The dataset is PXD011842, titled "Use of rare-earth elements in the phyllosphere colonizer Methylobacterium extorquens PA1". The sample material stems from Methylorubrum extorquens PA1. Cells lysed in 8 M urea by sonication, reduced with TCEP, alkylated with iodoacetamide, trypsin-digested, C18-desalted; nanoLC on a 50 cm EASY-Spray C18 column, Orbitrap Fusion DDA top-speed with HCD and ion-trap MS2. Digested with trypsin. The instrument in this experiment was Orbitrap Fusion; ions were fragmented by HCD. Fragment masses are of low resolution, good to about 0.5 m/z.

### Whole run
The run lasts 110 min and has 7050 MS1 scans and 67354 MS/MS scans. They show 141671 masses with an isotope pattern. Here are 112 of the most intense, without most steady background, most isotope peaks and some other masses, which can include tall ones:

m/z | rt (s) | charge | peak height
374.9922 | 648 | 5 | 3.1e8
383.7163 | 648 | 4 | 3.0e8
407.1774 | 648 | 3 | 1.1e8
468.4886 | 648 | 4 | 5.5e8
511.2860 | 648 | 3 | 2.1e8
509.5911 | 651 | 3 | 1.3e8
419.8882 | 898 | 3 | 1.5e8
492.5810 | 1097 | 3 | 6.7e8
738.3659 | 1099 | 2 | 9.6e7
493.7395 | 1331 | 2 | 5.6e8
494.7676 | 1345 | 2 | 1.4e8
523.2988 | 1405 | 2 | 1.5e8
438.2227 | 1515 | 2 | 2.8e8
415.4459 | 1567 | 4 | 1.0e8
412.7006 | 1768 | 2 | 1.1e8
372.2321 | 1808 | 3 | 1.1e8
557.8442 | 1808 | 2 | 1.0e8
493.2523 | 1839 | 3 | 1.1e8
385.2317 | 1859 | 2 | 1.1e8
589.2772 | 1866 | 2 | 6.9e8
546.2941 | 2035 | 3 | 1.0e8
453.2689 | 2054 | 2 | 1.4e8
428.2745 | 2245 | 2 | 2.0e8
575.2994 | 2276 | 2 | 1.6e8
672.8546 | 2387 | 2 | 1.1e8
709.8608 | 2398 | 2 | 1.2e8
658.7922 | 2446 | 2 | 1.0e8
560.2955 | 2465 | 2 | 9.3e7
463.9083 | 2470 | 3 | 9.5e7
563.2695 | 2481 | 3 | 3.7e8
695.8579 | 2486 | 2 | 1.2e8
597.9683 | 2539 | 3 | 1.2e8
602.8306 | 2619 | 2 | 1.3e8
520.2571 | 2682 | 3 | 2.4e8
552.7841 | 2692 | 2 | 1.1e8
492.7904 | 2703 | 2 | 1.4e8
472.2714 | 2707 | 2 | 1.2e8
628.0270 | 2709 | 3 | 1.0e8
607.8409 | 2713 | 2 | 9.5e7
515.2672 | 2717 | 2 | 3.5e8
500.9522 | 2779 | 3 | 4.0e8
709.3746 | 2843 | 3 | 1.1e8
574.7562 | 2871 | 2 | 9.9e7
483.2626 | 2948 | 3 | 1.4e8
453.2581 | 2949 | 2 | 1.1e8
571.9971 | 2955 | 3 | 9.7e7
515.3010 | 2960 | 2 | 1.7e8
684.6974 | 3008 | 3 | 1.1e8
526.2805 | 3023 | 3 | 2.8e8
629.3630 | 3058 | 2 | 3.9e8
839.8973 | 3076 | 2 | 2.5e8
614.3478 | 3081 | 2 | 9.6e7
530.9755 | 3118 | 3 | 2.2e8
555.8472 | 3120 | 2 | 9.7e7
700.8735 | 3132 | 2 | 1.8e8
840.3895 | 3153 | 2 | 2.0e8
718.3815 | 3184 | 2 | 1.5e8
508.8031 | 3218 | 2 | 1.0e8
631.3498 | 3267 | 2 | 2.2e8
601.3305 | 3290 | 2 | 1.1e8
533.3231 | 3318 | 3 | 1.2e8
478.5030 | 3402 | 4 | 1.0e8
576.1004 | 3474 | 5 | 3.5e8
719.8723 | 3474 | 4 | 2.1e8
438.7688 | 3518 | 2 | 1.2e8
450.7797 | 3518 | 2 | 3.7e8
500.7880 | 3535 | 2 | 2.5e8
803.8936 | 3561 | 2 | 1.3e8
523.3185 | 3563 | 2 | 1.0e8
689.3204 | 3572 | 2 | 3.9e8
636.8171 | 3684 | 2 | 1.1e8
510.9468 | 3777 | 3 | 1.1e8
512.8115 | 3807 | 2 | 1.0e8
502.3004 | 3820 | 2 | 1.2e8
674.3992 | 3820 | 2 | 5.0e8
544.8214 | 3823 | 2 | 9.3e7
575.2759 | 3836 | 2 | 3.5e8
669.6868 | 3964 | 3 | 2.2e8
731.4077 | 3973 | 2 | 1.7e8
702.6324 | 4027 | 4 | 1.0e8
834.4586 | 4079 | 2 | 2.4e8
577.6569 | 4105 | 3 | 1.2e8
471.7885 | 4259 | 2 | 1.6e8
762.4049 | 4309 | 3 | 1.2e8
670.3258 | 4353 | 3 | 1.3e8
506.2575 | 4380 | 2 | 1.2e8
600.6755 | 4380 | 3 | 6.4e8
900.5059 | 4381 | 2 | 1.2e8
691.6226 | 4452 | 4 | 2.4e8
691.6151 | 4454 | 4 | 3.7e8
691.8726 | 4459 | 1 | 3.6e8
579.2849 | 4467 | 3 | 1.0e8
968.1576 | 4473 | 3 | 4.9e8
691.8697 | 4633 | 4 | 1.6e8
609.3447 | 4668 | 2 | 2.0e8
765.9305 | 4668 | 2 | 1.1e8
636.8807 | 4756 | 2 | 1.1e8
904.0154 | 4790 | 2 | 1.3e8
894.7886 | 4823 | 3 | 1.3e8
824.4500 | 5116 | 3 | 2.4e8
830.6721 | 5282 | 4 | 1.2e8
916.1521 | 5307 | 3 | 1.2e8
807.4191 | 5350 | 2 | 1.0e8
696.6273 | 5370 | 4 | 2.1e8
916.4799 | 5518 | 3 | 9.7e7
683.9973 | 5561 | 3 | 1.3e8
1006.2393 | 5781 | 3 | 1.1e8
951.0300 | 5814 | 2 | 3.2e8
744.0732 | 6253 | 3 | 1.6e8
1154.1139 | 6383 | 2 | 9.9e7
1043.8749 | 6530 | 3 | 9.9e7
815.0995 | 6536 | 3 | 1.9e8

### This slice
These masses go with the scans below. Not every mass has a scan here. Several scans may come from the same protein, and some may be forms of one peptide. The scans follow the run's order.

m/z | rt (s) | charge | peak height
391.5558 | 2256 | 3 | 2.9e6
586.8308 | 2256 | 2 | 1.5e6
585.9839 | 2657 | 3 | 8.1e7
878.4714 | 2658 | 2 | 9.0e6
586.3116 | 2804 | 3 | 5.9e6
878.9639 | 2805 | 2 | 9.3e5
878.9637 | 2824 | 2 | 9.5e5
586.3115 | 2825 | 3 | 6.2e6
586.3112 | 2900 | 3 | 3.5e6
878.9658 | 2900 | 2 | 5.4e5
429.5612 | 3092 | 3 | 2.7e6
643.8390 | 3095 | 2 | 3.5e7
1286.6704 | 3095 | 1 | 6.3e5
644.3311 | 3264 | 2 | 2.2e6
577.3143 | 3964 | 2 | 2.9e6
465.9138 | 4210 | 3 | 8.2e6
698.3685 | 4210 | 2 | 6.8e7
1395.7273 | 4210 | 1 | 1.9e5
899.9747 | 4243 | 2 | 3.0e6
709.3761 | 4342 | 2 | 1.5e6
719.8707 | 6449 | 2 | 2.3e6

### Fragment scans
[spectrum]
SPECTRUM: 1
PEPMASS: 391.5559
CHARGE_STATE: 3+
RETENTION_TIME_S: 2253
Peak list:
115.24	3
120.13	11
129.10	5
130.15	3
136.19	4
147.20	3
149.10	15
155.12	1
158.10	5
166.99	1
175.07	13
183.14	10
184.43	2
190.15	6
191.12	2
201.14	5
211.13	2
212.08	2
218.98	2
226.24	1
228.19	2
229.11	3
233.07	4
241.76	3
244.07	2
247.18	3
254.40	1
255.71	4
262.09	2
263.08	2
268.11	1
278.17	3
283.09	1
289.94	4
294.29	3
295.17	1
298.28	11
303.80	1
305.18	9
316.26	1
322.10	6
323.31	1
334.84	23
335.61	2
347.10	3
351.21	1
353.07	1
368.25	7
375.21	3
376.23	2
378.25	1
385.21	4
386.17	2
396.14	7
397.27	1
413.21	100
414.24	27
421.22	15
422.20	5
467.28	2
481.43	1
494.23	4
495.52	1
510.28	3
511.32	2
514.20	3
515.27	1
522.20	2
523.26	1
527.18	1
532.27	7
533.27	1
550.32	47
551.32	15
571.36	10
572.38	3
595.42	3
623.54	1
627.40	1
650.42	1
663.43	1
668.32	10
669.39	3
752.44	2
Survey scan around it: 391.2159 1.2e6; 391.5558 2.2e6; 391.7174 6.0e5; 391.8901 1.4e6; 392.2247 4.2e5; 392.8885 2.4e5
Candidates, best first:
* ARANPIEVFR (0.99)
Peak identities: [(120.13, "immonium F"), (158.10, "y1-NH3"), (175.07, "y1"), (228.19, "b2"), (255.71, "b5++"), (305.18, "y2-NH3"), (322.10, "y2"), (396.14, "b4-NH3"), (397.27, "b4-NH3 iso1"), (413.21, "b4"), (414.24, "b4 iso1"), (421.22, "y3"), (422.20, "y3 iso1"), (510.28, "b5"), (532.27, "y4-H2O"), (533.27, "y4-H2O iso1"), (550.32, "y4")]

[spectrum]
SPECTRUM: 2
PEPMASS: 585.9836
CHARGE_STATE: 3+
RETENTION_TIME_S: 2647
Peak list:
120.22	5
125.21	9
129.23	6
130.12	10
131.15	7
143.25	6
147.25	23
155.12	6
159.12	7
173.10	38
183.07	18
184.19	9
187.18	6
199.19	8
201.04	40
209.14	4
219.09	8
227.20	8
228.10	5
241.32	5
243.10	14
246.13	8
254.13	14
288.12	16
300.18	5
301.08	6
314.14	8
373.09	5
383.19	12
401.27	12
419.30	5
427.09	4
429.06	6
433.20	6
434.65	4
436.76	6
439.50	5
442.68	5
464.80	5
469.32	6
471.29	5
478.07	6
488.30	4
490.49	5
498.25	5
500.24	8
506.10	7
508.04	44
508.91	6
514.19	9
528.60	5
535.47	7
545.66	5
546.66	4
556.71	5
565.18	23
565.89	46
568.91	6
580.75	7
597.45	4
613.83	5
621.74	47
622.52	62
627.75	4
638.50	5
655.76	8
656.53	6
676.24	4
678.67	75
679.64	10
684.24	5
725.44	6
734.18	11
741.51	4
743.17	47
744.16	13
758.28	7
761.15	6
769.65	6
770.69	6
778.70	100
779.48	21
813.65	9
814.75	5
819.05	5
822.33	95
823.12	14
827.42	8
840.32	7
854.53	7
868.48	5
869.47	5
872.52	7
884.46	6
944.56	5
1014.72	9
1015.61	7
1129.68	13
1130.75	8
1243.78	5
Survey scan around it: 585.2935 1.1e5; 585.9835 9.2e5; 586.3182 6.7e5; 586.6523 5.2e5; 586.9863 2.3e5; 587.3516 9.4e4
Candidates, best first:
* LSAELLDAANNRGNAVK (0.99)
Peak identities: [(130.12, "y1-NH3"), (147.25, "y1"), (173.10, "a2"), (183.07, "b2-H2O"), (201.04, "b2"), (246.13, "y2"), (254.13, "b3-H2O"), (383.19, "b4-H2O"), (401.27, "b4"), (488.30, "y5"), (508.04, "y10++"), (514.19, "b5"), (565.18, "y11++"), (621.74, "y12++"), (678.67, "y13++"), (734.18, "y14-H2O++"), (743.17, "y14++"), (778.70, "y15++"), (822.33, "y16++"), (872.52, "y8"), (884.46, "b9"), (1014.72, "y10"), (1015.61, "y10 iso1"), (1129.68, "y11"), (1130.75, "y11 iso1")]

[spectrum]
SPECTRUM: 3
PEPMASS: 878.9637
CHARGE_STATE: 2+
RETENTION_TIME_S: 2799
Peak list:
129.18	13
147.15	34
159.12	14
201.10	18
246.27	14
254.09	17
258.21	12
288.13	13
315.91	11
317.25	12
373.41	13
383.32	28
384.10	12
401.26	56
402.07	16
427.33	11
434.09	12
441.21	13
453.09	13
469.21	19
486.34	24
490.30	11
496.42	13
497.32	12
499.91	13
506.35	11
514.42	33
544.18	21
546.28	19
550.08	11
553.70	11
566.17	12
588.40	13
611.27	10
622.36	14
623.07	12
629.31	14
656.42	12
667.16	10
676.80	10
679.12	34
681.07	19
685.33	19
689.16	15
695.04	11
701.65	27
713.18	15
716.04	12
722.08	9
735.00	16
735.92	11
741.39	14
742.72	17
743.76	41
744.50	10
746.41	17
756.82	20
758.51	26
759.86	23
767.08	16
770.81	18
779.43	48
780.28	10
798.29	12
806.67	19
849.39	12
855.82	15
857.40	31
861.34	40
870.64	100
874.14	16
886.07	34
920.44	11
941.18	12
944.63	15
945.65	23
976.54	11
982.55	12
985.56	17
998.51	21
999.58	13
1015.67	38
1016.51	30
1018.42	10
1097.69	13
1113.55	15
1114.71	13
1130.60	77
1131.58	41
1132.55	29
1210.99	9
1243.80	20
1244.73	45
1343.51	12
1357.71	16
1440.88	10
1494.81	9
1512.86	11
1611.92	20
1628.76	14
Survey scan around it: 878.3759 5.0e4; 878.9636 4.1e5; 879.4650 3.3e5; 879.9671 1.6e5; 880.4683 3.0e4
Compared with scan 2, this peptide measures about 0.98 Da heavier. Shared peaks include scan 2's b2, b4, b5, y1, y2 and y13++.
Candidates, best first:
* LSAELLDAAN[Deamidated]NRGNAVK (0.95)
Peak identities: [(129.18, "y1-H2O"), (147.15, "y1"), (201.10, "b2"), (246.27, "y2"), (317.25, "y3"), (383.32, "b4-H2O"), (401.26, "b4"), (402.07, "b4 iso1"), (486.34, "a5"), (496.42, "b5-H2O"), (514.42, "b5"), (622.36, "y12++"), (679.12, "y13++"), (743.76, "y14++"), (758.51, "y7"), (944.63, "y9"), (982.55, "b10-NH3"), (1015.67, "y10"), (1016.51, "y10 iso1"), (1113.55, "b11 or y11-NH3"), (1130.60, "y11"), (1131.58, "y11 iso1"), (1243.80, "y12"), (1440.88, "b14"), (1494.81, "b15-NH3")]

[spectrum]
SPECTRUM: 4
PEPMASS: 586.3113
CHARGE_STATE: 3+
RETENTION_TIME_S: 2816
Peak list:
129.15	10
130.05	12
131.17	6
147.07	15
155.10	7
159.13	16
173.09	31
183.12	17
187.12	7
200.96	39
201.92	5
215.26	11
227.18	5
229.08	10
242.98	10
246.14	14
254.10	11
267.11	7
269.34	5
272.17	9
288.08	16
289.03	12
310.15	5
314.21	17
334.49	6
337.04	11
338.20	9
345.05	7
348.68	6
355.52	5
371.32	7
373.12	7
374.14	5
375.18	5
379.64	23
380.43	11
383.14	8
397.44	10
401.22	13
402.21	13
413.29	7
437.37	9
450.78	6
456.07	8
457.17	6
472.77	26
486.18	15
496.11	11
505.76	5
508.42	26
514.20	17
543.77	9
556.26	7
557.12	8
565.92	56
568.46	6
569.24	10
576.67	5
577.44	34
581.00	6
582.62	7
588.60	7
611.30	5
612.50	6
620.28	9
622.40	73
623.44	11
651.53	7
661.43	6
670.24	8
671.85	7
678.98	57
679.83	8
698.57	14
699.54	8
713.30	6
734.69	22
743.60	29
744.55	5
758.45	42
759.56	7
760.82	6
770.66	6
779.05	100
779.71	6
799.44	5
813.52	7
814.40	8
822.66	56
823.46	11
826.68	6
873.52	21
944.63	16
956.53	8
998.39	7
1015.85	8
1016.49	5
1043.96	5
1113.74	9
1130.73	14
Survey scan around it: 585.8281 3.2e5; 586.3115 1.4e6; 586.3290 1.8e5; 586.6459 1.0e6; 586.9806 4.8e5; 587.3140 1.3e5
Same neutral mass as scan 3, in a different charge state and at about the same time. Shared peaks include that scan's y1, y2, y7, y9, y11, y12++, y13++ and y14++.
Candidates, best first:
* LSAELLDAAN[Deamidated]NRGNAVK (0.95)
Peak identities: [(129.15, "y1-H2O"), (130.05, "y1-NH3"), (147.07, "y1"), (159.13, "y3++"), (173.09, "a2"), (183.12, "b2-H2O"), (200.96, "b2"), (229.08, "y2-NH3"), (246.14, "y2"), (254.10, "b3-H2O"), (272.17, "b3"), (383.14, "b4-H2O"), (401.22, "b4"), (413.29, "y4-H2O"), (437.37, "y8++"), (472.77, "y9++"), (496.11, "y14+++ or b5-H2O"), (508.42, "y10++"), (514.20, "b5"), (565.92, "y11++"), (622.40, "y12++"), (678.98, "y13++"), (743.60, "y14++"), (758.45, "y7"), (759.56, "y7 iso1"), (779.05, "y15++"), (822.66, "y16++"), (873.52, "y8"), (944.63, "y9"), (1130.73, "y11")]

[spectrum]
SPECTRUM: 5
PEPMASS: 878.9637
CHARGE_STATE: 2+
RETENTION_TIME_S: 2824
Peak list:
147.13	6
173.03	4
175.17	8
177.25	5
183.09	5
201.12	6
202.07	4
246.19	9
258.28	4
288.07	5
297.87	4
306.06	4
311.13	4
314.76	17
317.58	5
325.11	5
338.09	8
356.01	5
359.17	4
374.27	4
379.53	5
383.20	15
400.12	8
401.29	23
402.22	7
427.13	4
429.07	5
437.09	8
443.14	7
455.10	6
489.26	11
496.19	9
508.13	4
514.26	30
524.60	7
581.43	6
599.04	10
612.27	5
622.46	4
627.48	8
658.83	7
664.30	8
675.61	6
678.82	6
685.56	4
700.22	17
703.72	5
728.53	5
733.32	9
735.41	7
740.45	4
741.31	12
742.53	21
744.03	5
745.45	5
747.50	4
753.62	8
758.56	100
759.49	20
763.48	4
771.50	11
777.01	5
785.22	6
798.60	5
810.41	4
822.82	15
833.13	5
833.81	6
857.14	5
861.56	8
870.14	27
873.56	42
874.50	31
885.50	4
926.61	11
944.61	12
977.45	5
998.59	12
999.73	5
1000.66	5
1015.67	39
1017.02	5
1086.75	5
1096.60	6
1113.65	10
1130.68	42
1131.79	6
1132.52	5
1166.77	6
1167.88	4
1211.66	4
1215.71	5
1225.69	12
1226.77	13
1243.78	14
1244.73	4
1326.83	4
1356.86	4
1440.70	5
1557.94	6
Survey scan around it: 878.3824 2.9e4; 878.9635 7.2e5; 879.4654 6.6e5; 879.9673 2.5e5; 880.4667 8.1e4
The same precursor as scan 3 and at about the same time. Shared peaks include that scan's y1, y2, y7, y9, y10, y11, y12 and y12++.
Candidates, best first:
* LSAELLDAAN[Deamidated]NRGNAVK (0.98)
Peak identities: [(147.13, "y1"), (246.19, "y2"), (383.20, "b4-H2O"), (401.29, "b4"), (402.22, "b4 iso1"), (514.26, "b5"), (622.46, "y12++"), (627.48, "b6"), (740.45, "y7-H2O"), (742.53, "b7"), (758.56, "y7"), (759.49, "y7 iso1"), (822.82, "y16++"), (870.14, "p-H2O++"), (873.56, "y8"), (926.61, "y9-H2O"), (944.61, "y9"), (998.59, "y10-NH3"), (1015.67, "y10"), (1096.60, "b11-NH3"), (1113.65, "b11"), (1130.68, "y11"), (1131.79, "y11 iso1"), (1225.69, "y12-H2O"), (1226.77, "y12-NH3"), (1243.78, "y12"), (1244.73, "y12 iso1"), (1326.83, "b13"), (1356.86, "y13"), (1440.70, "b14")]

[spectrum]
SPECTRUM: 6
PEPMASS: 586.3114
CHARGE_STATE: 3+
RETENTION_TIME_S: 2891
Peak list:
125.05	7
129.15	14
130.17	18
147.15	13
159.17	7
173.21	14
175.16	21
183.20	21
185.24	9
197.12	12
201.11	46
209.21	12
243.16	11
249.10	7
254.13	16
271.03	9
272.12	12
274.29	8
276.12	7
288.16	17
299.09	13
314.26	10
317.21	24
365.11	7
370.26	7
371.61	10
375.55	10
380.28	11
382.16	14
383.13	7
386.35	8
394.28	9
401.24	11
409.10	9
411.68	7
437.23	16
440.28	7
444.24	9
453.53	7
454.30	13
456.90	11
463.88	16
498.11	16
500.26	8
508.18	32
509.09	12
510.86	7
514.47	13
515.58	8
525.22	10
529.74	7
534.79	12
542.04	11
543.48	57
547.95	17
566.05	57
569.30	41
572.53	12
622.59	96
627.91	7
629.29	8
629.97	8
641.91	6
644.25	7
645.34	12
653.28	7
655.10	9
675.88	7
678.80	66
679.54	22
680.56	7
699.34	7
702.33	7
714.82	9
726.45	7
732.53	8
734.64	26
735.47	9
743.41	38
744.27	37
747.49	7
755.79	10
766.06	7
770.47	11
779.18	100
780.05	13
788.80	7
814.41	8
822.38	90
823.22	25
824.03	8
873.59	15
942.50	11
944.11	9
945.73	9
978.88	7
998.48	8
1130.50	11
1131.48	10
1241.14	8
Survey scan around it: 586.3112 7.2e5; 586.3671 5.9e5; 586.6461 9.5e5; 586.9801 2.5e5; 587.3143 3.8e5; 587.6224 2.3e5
The same precursor as scan 4. A modification may sit on another residue here, which would move the fragments between the two sites. Shared peaks include scan 4's y10++, y11, y11++, y12++, y13++, y14++, y15++ and y16++.
Candidates, best first:
* LSAELLDAANNRGN[Deamidated]AVK (0.75)
* LSAELLDAANN[Deamidated]RGNAVK (0.20)
The doubt is over which residue is modified.
Peak identities, assuming the first: [(129.15, "y1-H2O"), (130.17, "y1-NH3"), (147.15, "y1"), (159.17, "y3++"), (173.21, "a2"), (183.20, "b2-H2O"), (201.11, "b2"), (254.13, "b3-H2O"), (272.12, "b3"), (317.21, "y3"), (380.28, "y7++"), (401.24, "b4"), (437.23, "y8++"), (508.18, "y10++"), (514.47, "b5"), (547.95, "b11-H2O++"), (566.05, "y11++"), (622.59, "y12++"), (645.34, "y6"), (678.80, "y13++"), (743.41, "y14++"), (747.49, "b15-H2O++"), (779.18, "y15++"), (822.38, "y16++"), (873.59, "y8"), (998.48, "b10"), (1130.50, "y11")]

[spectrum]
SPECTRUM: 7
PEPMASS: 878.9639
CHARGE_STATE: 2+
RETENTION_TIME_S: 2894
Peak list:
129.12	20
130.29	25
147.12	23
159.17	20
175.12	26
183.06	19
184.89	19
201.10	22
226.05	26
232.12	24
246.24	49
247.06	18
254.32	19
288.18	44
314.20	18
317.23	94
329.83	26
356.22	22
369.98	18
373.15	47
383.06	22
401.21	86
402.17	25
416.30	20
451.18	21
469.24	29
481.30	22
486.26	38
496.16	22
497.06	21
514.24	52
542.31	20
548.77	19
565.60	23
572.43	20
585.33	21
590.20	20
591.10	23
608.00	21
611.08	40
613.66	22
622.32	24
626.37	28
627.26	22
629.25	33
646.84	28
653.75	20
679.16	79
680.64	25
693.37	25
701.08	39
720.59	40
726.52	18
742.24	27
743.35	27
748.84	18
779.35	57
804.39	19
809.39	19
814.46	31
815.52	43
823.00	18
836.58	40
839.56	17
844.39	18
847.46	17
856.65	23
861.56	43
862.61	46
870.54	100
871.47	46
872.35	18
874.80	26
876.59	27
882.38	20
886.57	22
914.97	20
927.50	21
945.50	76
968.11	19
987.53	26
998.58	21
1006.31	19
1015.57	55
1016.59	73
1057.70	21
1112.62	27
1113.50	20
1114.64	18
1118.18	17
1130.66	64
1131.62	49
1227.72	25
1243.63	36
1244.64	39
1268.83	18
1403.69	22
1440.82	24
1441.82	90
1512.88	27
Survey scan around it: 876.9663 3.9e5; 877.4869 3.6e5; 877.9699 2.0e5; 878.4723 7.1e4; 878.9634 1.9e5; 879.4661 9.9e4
The same precursor as scan 3, but 2 min later. A modification may sit on another residue here, which would move the fragments between the two sites. Shared peaks include that scan's y1, y2, y3, y10, y11, y12, y12++ and y13++.
Candidates, best first:
* LSAELLDAANNRGN[Deamidated]AVK (0.90)
* LSAELLDAANN[Deamidated]RGNAVK (0.05)
The doubt is over which residue is modified.
Peak identities, assuming the first: [(129.12, "y1-H2O"), (147.12, "y1"), (183.06, "b2-H2O"), (201.10, "b2"), (246.24, "y2"), (317.23, "y3"), (401.21, "b4"), (402.17, "b4 iso1"), (514.24, "b5"), (622.32, "y12++"), (679.16, "y13++"), (927.50, "y9-NH3"), (998.58, "b10"), (1015.57, "y10"), (1112.62, "b11"), (1113.50, "b11 iso1"), (1130.66, "y11"), (1131.62, "y11 iso1"), (1243.63, "y12"), (1440.82, "b14")]

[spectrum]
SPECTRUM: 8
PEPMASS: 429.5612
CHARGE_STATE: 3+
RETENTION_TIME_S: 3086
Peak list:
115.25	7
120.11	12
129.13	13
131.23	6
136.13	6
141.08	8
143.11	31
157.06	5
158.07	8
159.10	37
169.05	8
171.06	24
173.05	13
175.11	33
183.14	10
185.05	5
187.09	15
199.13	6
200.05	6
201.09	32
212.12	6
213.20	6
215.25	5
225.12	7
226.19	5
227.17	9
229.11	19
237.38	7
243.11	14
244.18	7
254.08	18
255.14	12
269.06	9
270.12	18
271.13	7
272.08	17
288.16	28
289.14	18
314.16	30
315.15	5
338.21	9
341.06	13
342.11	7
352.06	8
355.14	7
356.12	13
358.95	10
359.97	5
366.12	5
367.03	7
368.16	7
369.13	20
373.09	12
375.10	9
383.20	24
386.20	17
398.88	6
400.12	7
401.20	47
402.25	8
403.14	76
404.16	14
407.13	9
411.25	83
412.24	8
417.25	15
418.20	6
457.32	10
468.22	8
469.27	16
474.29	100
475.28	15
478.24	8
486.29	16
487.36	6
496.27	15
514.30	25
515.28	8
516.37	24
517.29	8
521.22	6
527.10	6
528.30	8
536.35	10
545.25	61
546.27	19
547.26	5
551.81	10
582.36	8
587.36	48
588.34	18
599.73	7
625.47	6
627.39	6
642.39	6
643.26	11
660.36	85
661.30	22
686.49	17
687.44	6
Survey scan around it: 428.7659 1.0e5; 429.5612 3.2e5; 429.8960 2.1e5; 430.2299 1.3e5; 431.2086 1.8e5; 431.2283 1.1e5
Relative to scan 2, this peptide measures about 469.27 Da lighter. The peaks in common include scan 2's b2, b4 and b5. Moved by the same mass, divided by the ion's charge: scan 2's y8 to 403.14 (y3 here), y10 to 545.25 (y5 here), y11 to 660.36 (y6 here), y16++ to 587.36 (y11++ here).
Candidates, best first:
* LSAELLDAANNR (0.99)
Peak identities: [(157.06, "y1-H2O"), (158.07, "y1-NH3"), (175.11, "y1"), (183.14, "b2-H2O"), (201.09, "b2"), (272.08, "b3 or y2-NH3"), (289.14, "y2"), (314.16, "b6++"), (383.20, "b4-H2O"), (386.20, "y3-NH3"), (401.20, "b4"), (402.25, "b4 iso1"), (403.14, "y3"), (404.16, "y3 iso1"), (474.29, "y4"), (475.28, "y4 iso1"), (486.29, "a5"), (496.27, "b5-H2O"), (514.30, "b5"), (515.28, "b5 iso1"), (545.25, "y5"), (546.27, "y5 iso1"), (587.36, "y11++"), (627.39, "b6"), (660.36, "y6"), (661.30, "y6 iso1")]

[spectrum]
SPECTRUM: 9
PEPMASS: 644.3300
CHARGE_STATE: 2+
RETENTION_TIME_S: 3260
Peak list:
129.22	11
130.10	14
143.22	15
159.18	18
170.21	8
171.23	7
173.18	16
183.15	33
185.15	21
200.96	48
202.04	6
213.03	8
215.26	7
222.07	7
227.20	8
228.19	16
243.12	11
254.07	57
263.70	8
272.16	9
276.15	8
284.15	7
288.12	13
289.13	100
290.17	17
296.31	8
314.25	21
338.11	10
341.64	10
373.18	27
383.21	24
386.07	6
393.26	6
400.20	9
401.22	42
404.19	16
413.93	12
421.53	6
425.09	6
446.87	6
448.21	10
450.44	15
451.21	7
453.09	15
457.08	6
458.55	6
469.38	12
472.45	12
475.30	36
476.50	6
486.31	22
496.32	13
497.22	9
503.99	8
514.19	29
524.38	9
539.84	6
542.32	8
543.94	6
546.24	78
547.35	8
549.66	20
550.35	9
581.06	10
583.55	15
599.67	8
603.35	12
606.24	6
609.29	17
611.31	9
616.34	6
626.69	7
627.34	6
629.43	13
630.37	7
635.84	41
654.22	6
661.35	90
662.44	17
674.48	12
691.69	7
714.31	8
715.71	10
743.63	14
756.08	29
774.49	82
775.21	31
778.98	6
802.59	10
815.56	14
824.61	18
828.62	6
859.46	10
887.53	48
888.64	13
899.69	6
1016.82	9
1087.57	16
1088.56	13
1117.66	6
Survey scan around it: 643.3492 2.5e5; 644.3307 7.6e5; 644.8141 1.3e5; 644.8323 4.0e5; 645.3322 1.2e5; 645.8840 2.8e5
Compared with scan 8, this peptide measures about 0.98 Da heavier. The peaks in common include scan 8's b2, b4, b5, b6 and y2.
Candidates, best first:
* LSAELLDAAN[Deamidated]NR (0.70)
* LSAELLDAANN[Deamidated]R (0.25)
The doubt is over which residue is modified.
Peak identities, assuming the first: [(173.18, "a2"), (183.15, "b2-H2O"), (200.96, "b2"), (254.07, "b3-H2O"), (272.16, "b3"), (289.13, "y2"), (373.18, "a4"), (383.21, "b4-H2O"), (401.22, "b4"), (404.19, "y3"), (475.30, "y4"), (486.31, "a5"), (496.32, "b5-H2O"), (514.19, "b5"), (546.24, "y5"), (547.35, "y5 iso1"), (609.29, "b6-H2O"), (627.34, "b6"), (661.35, "y6"), (662.44, "y6 iso1"), (774.49, "y7"), (887.53, "y8"), (888.64, "y8 iso1"), (1087.57, "y10"), (1088.56, "y10 iso1")]

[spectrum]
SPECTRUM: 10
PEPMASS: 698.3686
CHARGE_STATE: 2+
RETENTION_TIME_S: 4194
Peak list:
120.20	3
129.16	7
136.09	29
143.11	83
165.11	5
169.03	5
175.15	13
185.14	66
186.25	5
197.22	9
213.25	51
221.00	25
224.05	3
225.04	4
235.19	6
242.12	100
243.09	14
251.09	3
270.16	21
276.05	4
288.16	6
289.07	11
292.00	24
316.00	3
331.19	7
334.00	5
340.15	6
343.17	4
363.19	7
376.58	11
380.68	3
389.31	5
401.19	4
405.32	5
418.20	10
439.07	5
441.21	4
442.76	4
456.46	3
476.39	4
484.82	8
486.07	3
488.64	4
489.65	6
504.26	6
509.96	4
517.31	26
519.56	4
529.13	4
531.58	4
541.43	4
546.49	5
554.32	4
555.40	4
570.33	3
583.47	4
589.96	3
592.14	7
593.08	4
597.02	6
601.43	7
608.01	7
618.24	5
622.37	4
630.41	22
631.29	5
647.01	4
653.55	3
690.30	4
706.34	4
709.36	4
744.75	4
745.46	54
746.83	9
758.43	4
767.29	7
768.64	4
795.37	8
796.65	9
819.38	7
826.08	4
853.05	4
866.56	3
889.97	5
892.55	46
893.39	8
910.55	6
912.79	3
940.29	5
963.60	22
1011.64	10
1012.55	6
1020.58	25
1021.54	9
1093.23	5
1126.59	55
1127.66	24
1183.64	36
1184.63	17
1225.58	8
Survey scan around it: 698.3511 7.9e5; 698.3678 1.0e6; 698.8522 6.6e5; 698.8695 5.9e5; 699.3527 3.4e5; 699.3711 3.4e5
Candidates, best first:
* IVYGAFDIVENR (0.99)
Peak identities: [(120.20, "immonium F"), (136.09, "immonium Y"), (175.15, "y1"), (185.14, "a2"), (213.25, "b2"), (289.07, "y2"), (405.32, "a4"), (418.20, "y3"), (476.39, "a5"), (504.26, "b5"), (517.31, "y4"), (630.41, "y5"), (631.29, "y5 iso1"), (745.46, "y6"), (892.55, "y7"), (893.39, "y7 iso1"), (963.60, "y8"), (1020.58, "y9"), (1021.54, "y9 iso1"), (1183.64, "y10"), (1184.63, "y10 iso1")]

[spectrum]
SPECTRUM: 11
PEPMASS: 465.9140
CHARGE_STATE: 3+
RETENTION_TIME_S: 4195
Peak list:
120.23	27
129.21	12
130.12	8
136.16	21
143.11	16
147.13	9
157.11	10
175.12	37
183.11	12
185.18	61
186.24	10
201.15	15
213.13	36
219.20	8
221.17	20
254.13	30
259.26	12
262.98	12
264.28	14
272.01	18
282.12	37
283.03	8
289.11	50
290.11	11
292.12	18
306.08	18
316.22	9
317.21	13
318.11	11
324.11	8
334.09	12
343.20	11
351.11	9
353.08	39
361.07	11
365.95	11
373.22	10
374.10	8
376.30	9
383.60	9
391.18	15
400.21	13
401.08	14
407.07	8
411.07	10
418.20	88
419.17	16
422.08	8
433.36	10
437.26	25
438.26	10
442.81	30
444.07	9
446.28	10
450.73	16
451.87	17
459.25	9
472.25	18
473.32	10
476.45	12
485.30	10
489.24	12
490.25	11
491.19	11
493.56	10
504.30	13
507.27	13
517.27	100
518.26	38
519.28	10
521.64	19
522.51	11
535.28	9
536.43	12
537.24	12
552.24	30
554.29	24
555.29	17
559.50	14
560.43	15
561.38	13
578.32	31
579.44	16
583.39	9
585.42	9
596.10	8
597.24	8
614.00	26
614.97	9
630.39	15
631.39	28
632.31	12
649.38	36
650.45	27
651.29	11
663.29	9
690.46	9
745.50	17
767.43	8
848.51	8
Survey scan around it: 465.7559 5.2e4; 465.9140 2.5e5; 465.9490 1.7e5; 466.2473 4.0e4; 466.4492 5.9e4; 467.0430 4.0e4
The same neutral mass as scan 10, at another charge and at about the same time. The peaks in common include that scan's b2, b5, y1, y2, y3, y4 and y5.
Candidates, best first:
* IVYGAFDIVENR (0.99)
Peak identities: [(136.16, "immonium Y"), (157.11, "y1-H2O"), (175.12, "y1"), (185.18, "a2"), (213.13, "b2"), (289.11, "y2"), (373.22, "y6++"), (376.30, "b3"), (400.21, "y3-H2O"), (418.20, "y3"), (419.17, "y3 iso1"), (504.30, "b5"), (517.27, "y4"), (518.26, "y4 iso1"), (554.29, "b10++"), (630.39, "y5")]

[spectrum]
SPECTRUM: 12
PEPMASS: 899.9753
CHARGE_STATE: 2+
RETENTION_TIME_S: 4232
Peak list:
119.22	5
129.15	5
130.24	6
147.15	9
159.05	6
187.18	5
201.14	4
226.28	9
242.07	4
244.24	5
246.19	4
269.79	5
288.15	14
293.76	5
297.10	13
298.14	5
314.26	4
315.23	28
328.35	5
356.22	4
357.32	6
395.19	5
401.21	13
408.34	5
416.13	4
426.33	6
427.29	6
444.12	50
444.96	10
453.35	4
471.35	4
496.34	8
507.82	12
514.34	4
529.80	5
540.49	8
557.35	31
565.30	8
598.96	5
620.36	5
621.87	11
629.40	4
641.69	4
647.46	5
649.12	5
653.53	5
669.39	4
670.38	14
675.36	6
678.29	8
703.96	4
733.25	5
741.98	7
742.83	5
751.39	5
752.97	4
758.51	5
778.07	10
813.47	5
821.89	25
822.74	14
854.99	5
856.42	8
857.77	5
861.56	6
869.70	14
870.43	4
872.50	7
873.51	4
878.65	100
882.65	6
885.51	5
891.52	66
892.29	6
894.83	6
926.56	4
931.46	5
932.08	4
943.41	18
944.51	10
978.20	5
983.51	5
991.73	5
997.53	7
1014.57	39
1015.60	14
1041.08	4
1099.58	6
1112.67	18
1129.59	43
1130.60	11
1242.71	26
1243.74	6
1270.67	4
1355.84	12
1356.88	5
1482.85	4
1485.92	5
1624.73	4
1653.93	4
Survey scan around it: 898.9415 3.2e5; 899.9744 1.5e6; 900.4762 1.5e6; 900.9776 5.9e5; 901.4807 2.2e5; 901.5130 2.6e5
Relative to scan 2, the neutral mass is about 43.01 Da heavier. The peaks in common include that scan's y8, y10, y10++, y11, y11++, y12++, y13++ and y16++. Shifted by that mass: scan 2's b2 to 244.24, b4 to 444.12, b5 to 557.35.
Candidates, best first:
* [Carbamyl]-LSAELLDAANNRGNAVK (0.85)
Peak identities: [(147.15, "y1"), (226.28, "b2-H2O"), (244.24, "b2"), (246.19, "y2"), (297.10, "b3-H2O"), (315.23, "b3"), (426.33, "b4-H2O"), (444.12, "b4"), (444.96, "b4 iso1"), (471.35, "y5-NH3"), (507.82, "y10++"), (557.35, "b5"), (565.30, "y11++"), (621.87, "y12++"), (670.38, "b6"), (678.29, "y13++"), (758.51, "y7"), (821.89, "y16++"), (856.42, "b8"), (872.50, "y8"), (873.51, "y8 iso1"), (926.56, "y9-NH3"), (943.41, "y9"), (944.51, "y9 iso1"), (997.53, "y10-NH3"), (1014.57, "y10"), (1015.60, "y10 iso1"), (1129.59, "y11"), (1130.60, "y11 iso1"), (1242.71, "y12"), (1243.74, "y12 iso1"), (1355.84, "y13"), (1356.88, "y13 iso1"), (1482.85, "b14")]

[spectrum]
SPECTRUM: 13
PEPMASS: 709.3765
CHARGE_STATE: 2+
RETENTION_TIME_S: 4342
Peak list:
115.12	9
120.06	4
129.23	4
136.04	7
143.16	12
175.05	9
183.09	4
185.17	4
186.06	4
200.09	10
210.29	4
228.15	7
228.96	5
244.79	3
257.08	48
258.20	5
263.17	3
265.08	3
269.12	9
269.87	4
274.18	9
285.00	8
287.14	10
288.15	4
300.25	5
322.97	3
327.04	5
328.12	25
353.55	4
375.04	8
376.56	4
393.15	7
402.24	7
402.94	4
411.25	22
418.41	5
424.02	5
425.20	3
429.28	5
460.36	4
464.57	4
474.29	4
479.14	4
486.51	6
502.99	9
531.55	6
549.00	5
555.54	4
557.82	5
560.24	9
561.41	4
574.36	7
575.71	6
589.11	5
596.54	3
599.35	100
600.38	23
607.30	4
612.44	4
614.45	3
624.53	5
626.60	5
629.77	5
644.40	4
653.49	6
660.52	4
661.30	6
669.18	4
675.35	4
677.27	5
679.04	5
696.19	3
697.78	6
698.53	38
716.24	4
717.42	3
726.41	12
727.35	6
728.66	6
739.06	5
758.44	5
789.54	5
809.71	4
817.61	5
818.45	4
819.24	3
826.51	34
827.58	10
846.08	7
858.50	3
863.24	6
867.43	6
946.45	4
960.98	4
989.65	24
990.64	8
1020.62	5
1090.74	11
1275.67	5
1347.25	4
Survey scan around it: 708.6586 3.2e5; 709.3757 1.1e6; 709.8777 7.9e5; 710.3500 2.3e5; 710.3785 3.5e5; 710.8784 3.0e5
Candidates, best first:
* [Carbamyl]-VGGATYQVPVEVR (0.90)
Peak identities: [(115.12, "a1"), (136.04, "immonium Y"), (143.16, "b1"), (175.05, "y1"), (200.09, "b2"), (257.08, "b3"), (274.18, "y2"), (300.25, "a4"), (328.12, "b4"), (411.25, "b5-H2O"), (429.28, "b5"), (574.36, "b6-H2O"), (599.35, "y5"), (600.38, "y5 iso1"), (698.53, "y6"), (826.51, "y7"), (827.58, "y7 iso1"), (989.65, "y8"), (990.64, "y8 iso1"), (1090.74, "y9"), (1275.67, "y12")]

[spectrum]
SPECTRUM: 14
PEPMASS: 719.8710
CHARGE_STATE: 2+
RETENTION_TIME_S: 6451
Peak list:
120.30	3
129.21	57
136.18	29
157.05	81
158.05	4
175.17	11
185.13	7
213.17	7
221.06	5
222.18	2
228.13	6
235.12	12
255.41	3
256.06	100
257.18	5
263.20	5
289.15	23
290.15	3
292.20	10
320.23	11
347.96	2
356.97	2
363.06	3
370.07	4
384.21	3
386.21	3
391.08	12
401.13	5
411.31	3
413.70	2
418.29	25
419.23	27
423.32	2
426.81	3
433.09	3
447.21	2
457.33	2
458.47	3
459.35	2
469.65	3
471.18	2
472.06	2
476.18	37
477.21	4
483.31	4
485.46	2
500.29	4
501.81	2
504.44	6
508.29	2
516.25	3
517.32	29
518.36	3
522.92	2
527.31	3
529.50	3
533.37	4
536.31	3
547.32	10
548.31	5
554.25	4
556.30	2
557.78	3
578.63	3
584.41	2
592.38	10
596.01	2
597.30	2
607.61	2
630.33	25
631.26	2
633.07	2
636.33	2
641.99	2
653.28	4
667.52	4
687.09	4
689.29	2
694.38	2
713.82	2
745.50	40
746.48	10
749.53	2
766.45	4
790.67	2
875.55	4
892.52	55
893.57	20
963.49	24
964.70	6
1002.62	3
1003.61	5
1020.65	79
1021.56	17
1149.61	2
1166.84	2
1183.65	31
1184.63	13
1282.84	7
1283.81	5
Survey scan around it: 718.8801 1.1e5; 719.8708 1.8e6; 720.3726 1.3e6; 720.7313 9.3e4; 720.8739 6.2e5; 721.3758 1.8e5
Relative to scan 10, the neutral mass is about 43.00 Da heavier. The peaks in common include scan 10's y3, y4, y5, y6, y7, y8, y9 and y10. Moved by the same mass: that scan's b2 to 256.06, b5 to 547.32.
Candidates, best first:
* [Carbamyl]-IVYGAFDIVENR (0.85)
Peak identities: [(129.21, "a1"), (136.18, "immonium Y"), (157.05, "b1"), (175.17, "y1"), (228.13, "a2"), (256.06, "b2"), (289.15, "y2"), (418.29, "y3"), (419.23, "b3"), (476.18, "b4"), (477.21, "b4 iso1"), (500.29, "y4-NH3"), (517.32, "y4"), (518.36, "y4 iso1"), (547.32, "b5"), (548.31, "b5 iso1"), (592.38, "y10++"), (630.33, "y5"), (631.26, "y5 iso1"), (694.38, "b6"), (745.50, "y6"), (746.48, "y6 iso1"), (875.55, "y7-NH3"), (892.52, "y7"), (893.57, "y7 iso1"), (963.49, "y8"), (1002.62, "y9-H2O"), (1020.65, "y9"), (1183.65, "y10"), (1184.63, "y10 iso1")]

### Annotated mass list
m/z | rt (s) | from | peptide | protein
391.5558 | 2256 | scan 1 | ARANPIEVFR | rpsG
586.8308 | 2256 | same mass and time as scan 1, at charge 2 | ARANPIEVFR | rpsG
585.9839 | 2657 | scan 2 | LSAELLDAANNRGNAVK | rpsG
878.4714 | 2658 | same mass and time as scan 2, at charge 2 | LSAELLDAANNRGNAVK | rpsG
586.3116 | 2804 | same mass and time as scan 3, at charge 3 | LSAELLDAAN[Deamidated]NRGNAVK | rpsG
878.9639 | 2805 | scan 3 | LSAELLDAAN[Deamidated]NRGNAVK | rpsG
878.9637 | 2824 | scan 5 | LSAELLDAAN[Deamidated]NRGNAVK | rpsG
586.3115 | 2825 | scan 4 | LSAELLDAAN[Deamidated]NRGNAVK | rpsG
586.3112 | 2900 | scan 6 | LSAELLDAANNRGN[Deamidated]AVK (site uncertain) | rpsG
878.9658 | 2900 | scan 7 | LSAELLDAANNRGN[Deamidated]AVK (site uncertain) | rpsG
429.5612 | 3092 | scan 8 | LSAELLDAANNR | rpsG
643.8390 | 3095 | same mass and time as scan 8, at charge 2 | LSAELLDAANNR | rpsG
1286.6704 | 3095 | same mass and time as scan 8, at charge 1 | LSAELLDAANNR | rpsG
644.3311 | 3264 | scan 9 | LSAELLDAAN[Deamidated]NR (site uncertain) | rpsG
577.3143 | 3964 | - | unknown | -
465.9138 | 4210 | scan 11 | IVYGAFDIVENR | rpsG
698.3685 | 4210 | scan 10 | IVYGAFDIVENR | rpsG
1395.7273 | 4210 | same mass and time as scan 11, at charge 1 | IVYGAFDIVENR | rpsG
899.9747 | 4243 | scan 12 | [Carbamyl]-LSAELLDAANNRGNAVK | rpsG
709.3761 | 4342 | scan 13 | [Carbamyl]-VGGATYQVPVEVR | rpsG
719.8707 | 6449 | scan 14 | [Carbamyl]-IVYGAFDIVENR | rpsG

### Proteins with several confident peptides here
- Scans 1, 2, 3, 4, 5, 6, 7, 8, 9, 10, 11, 12, 13 and 14: 5 peptides of Small ribosomal subunit protein uS7 (rpsG, A9W4P7, Methylorubrum extorquens). These scans cover residues 42-63, 80-92 and 120-136 of its 156 residues.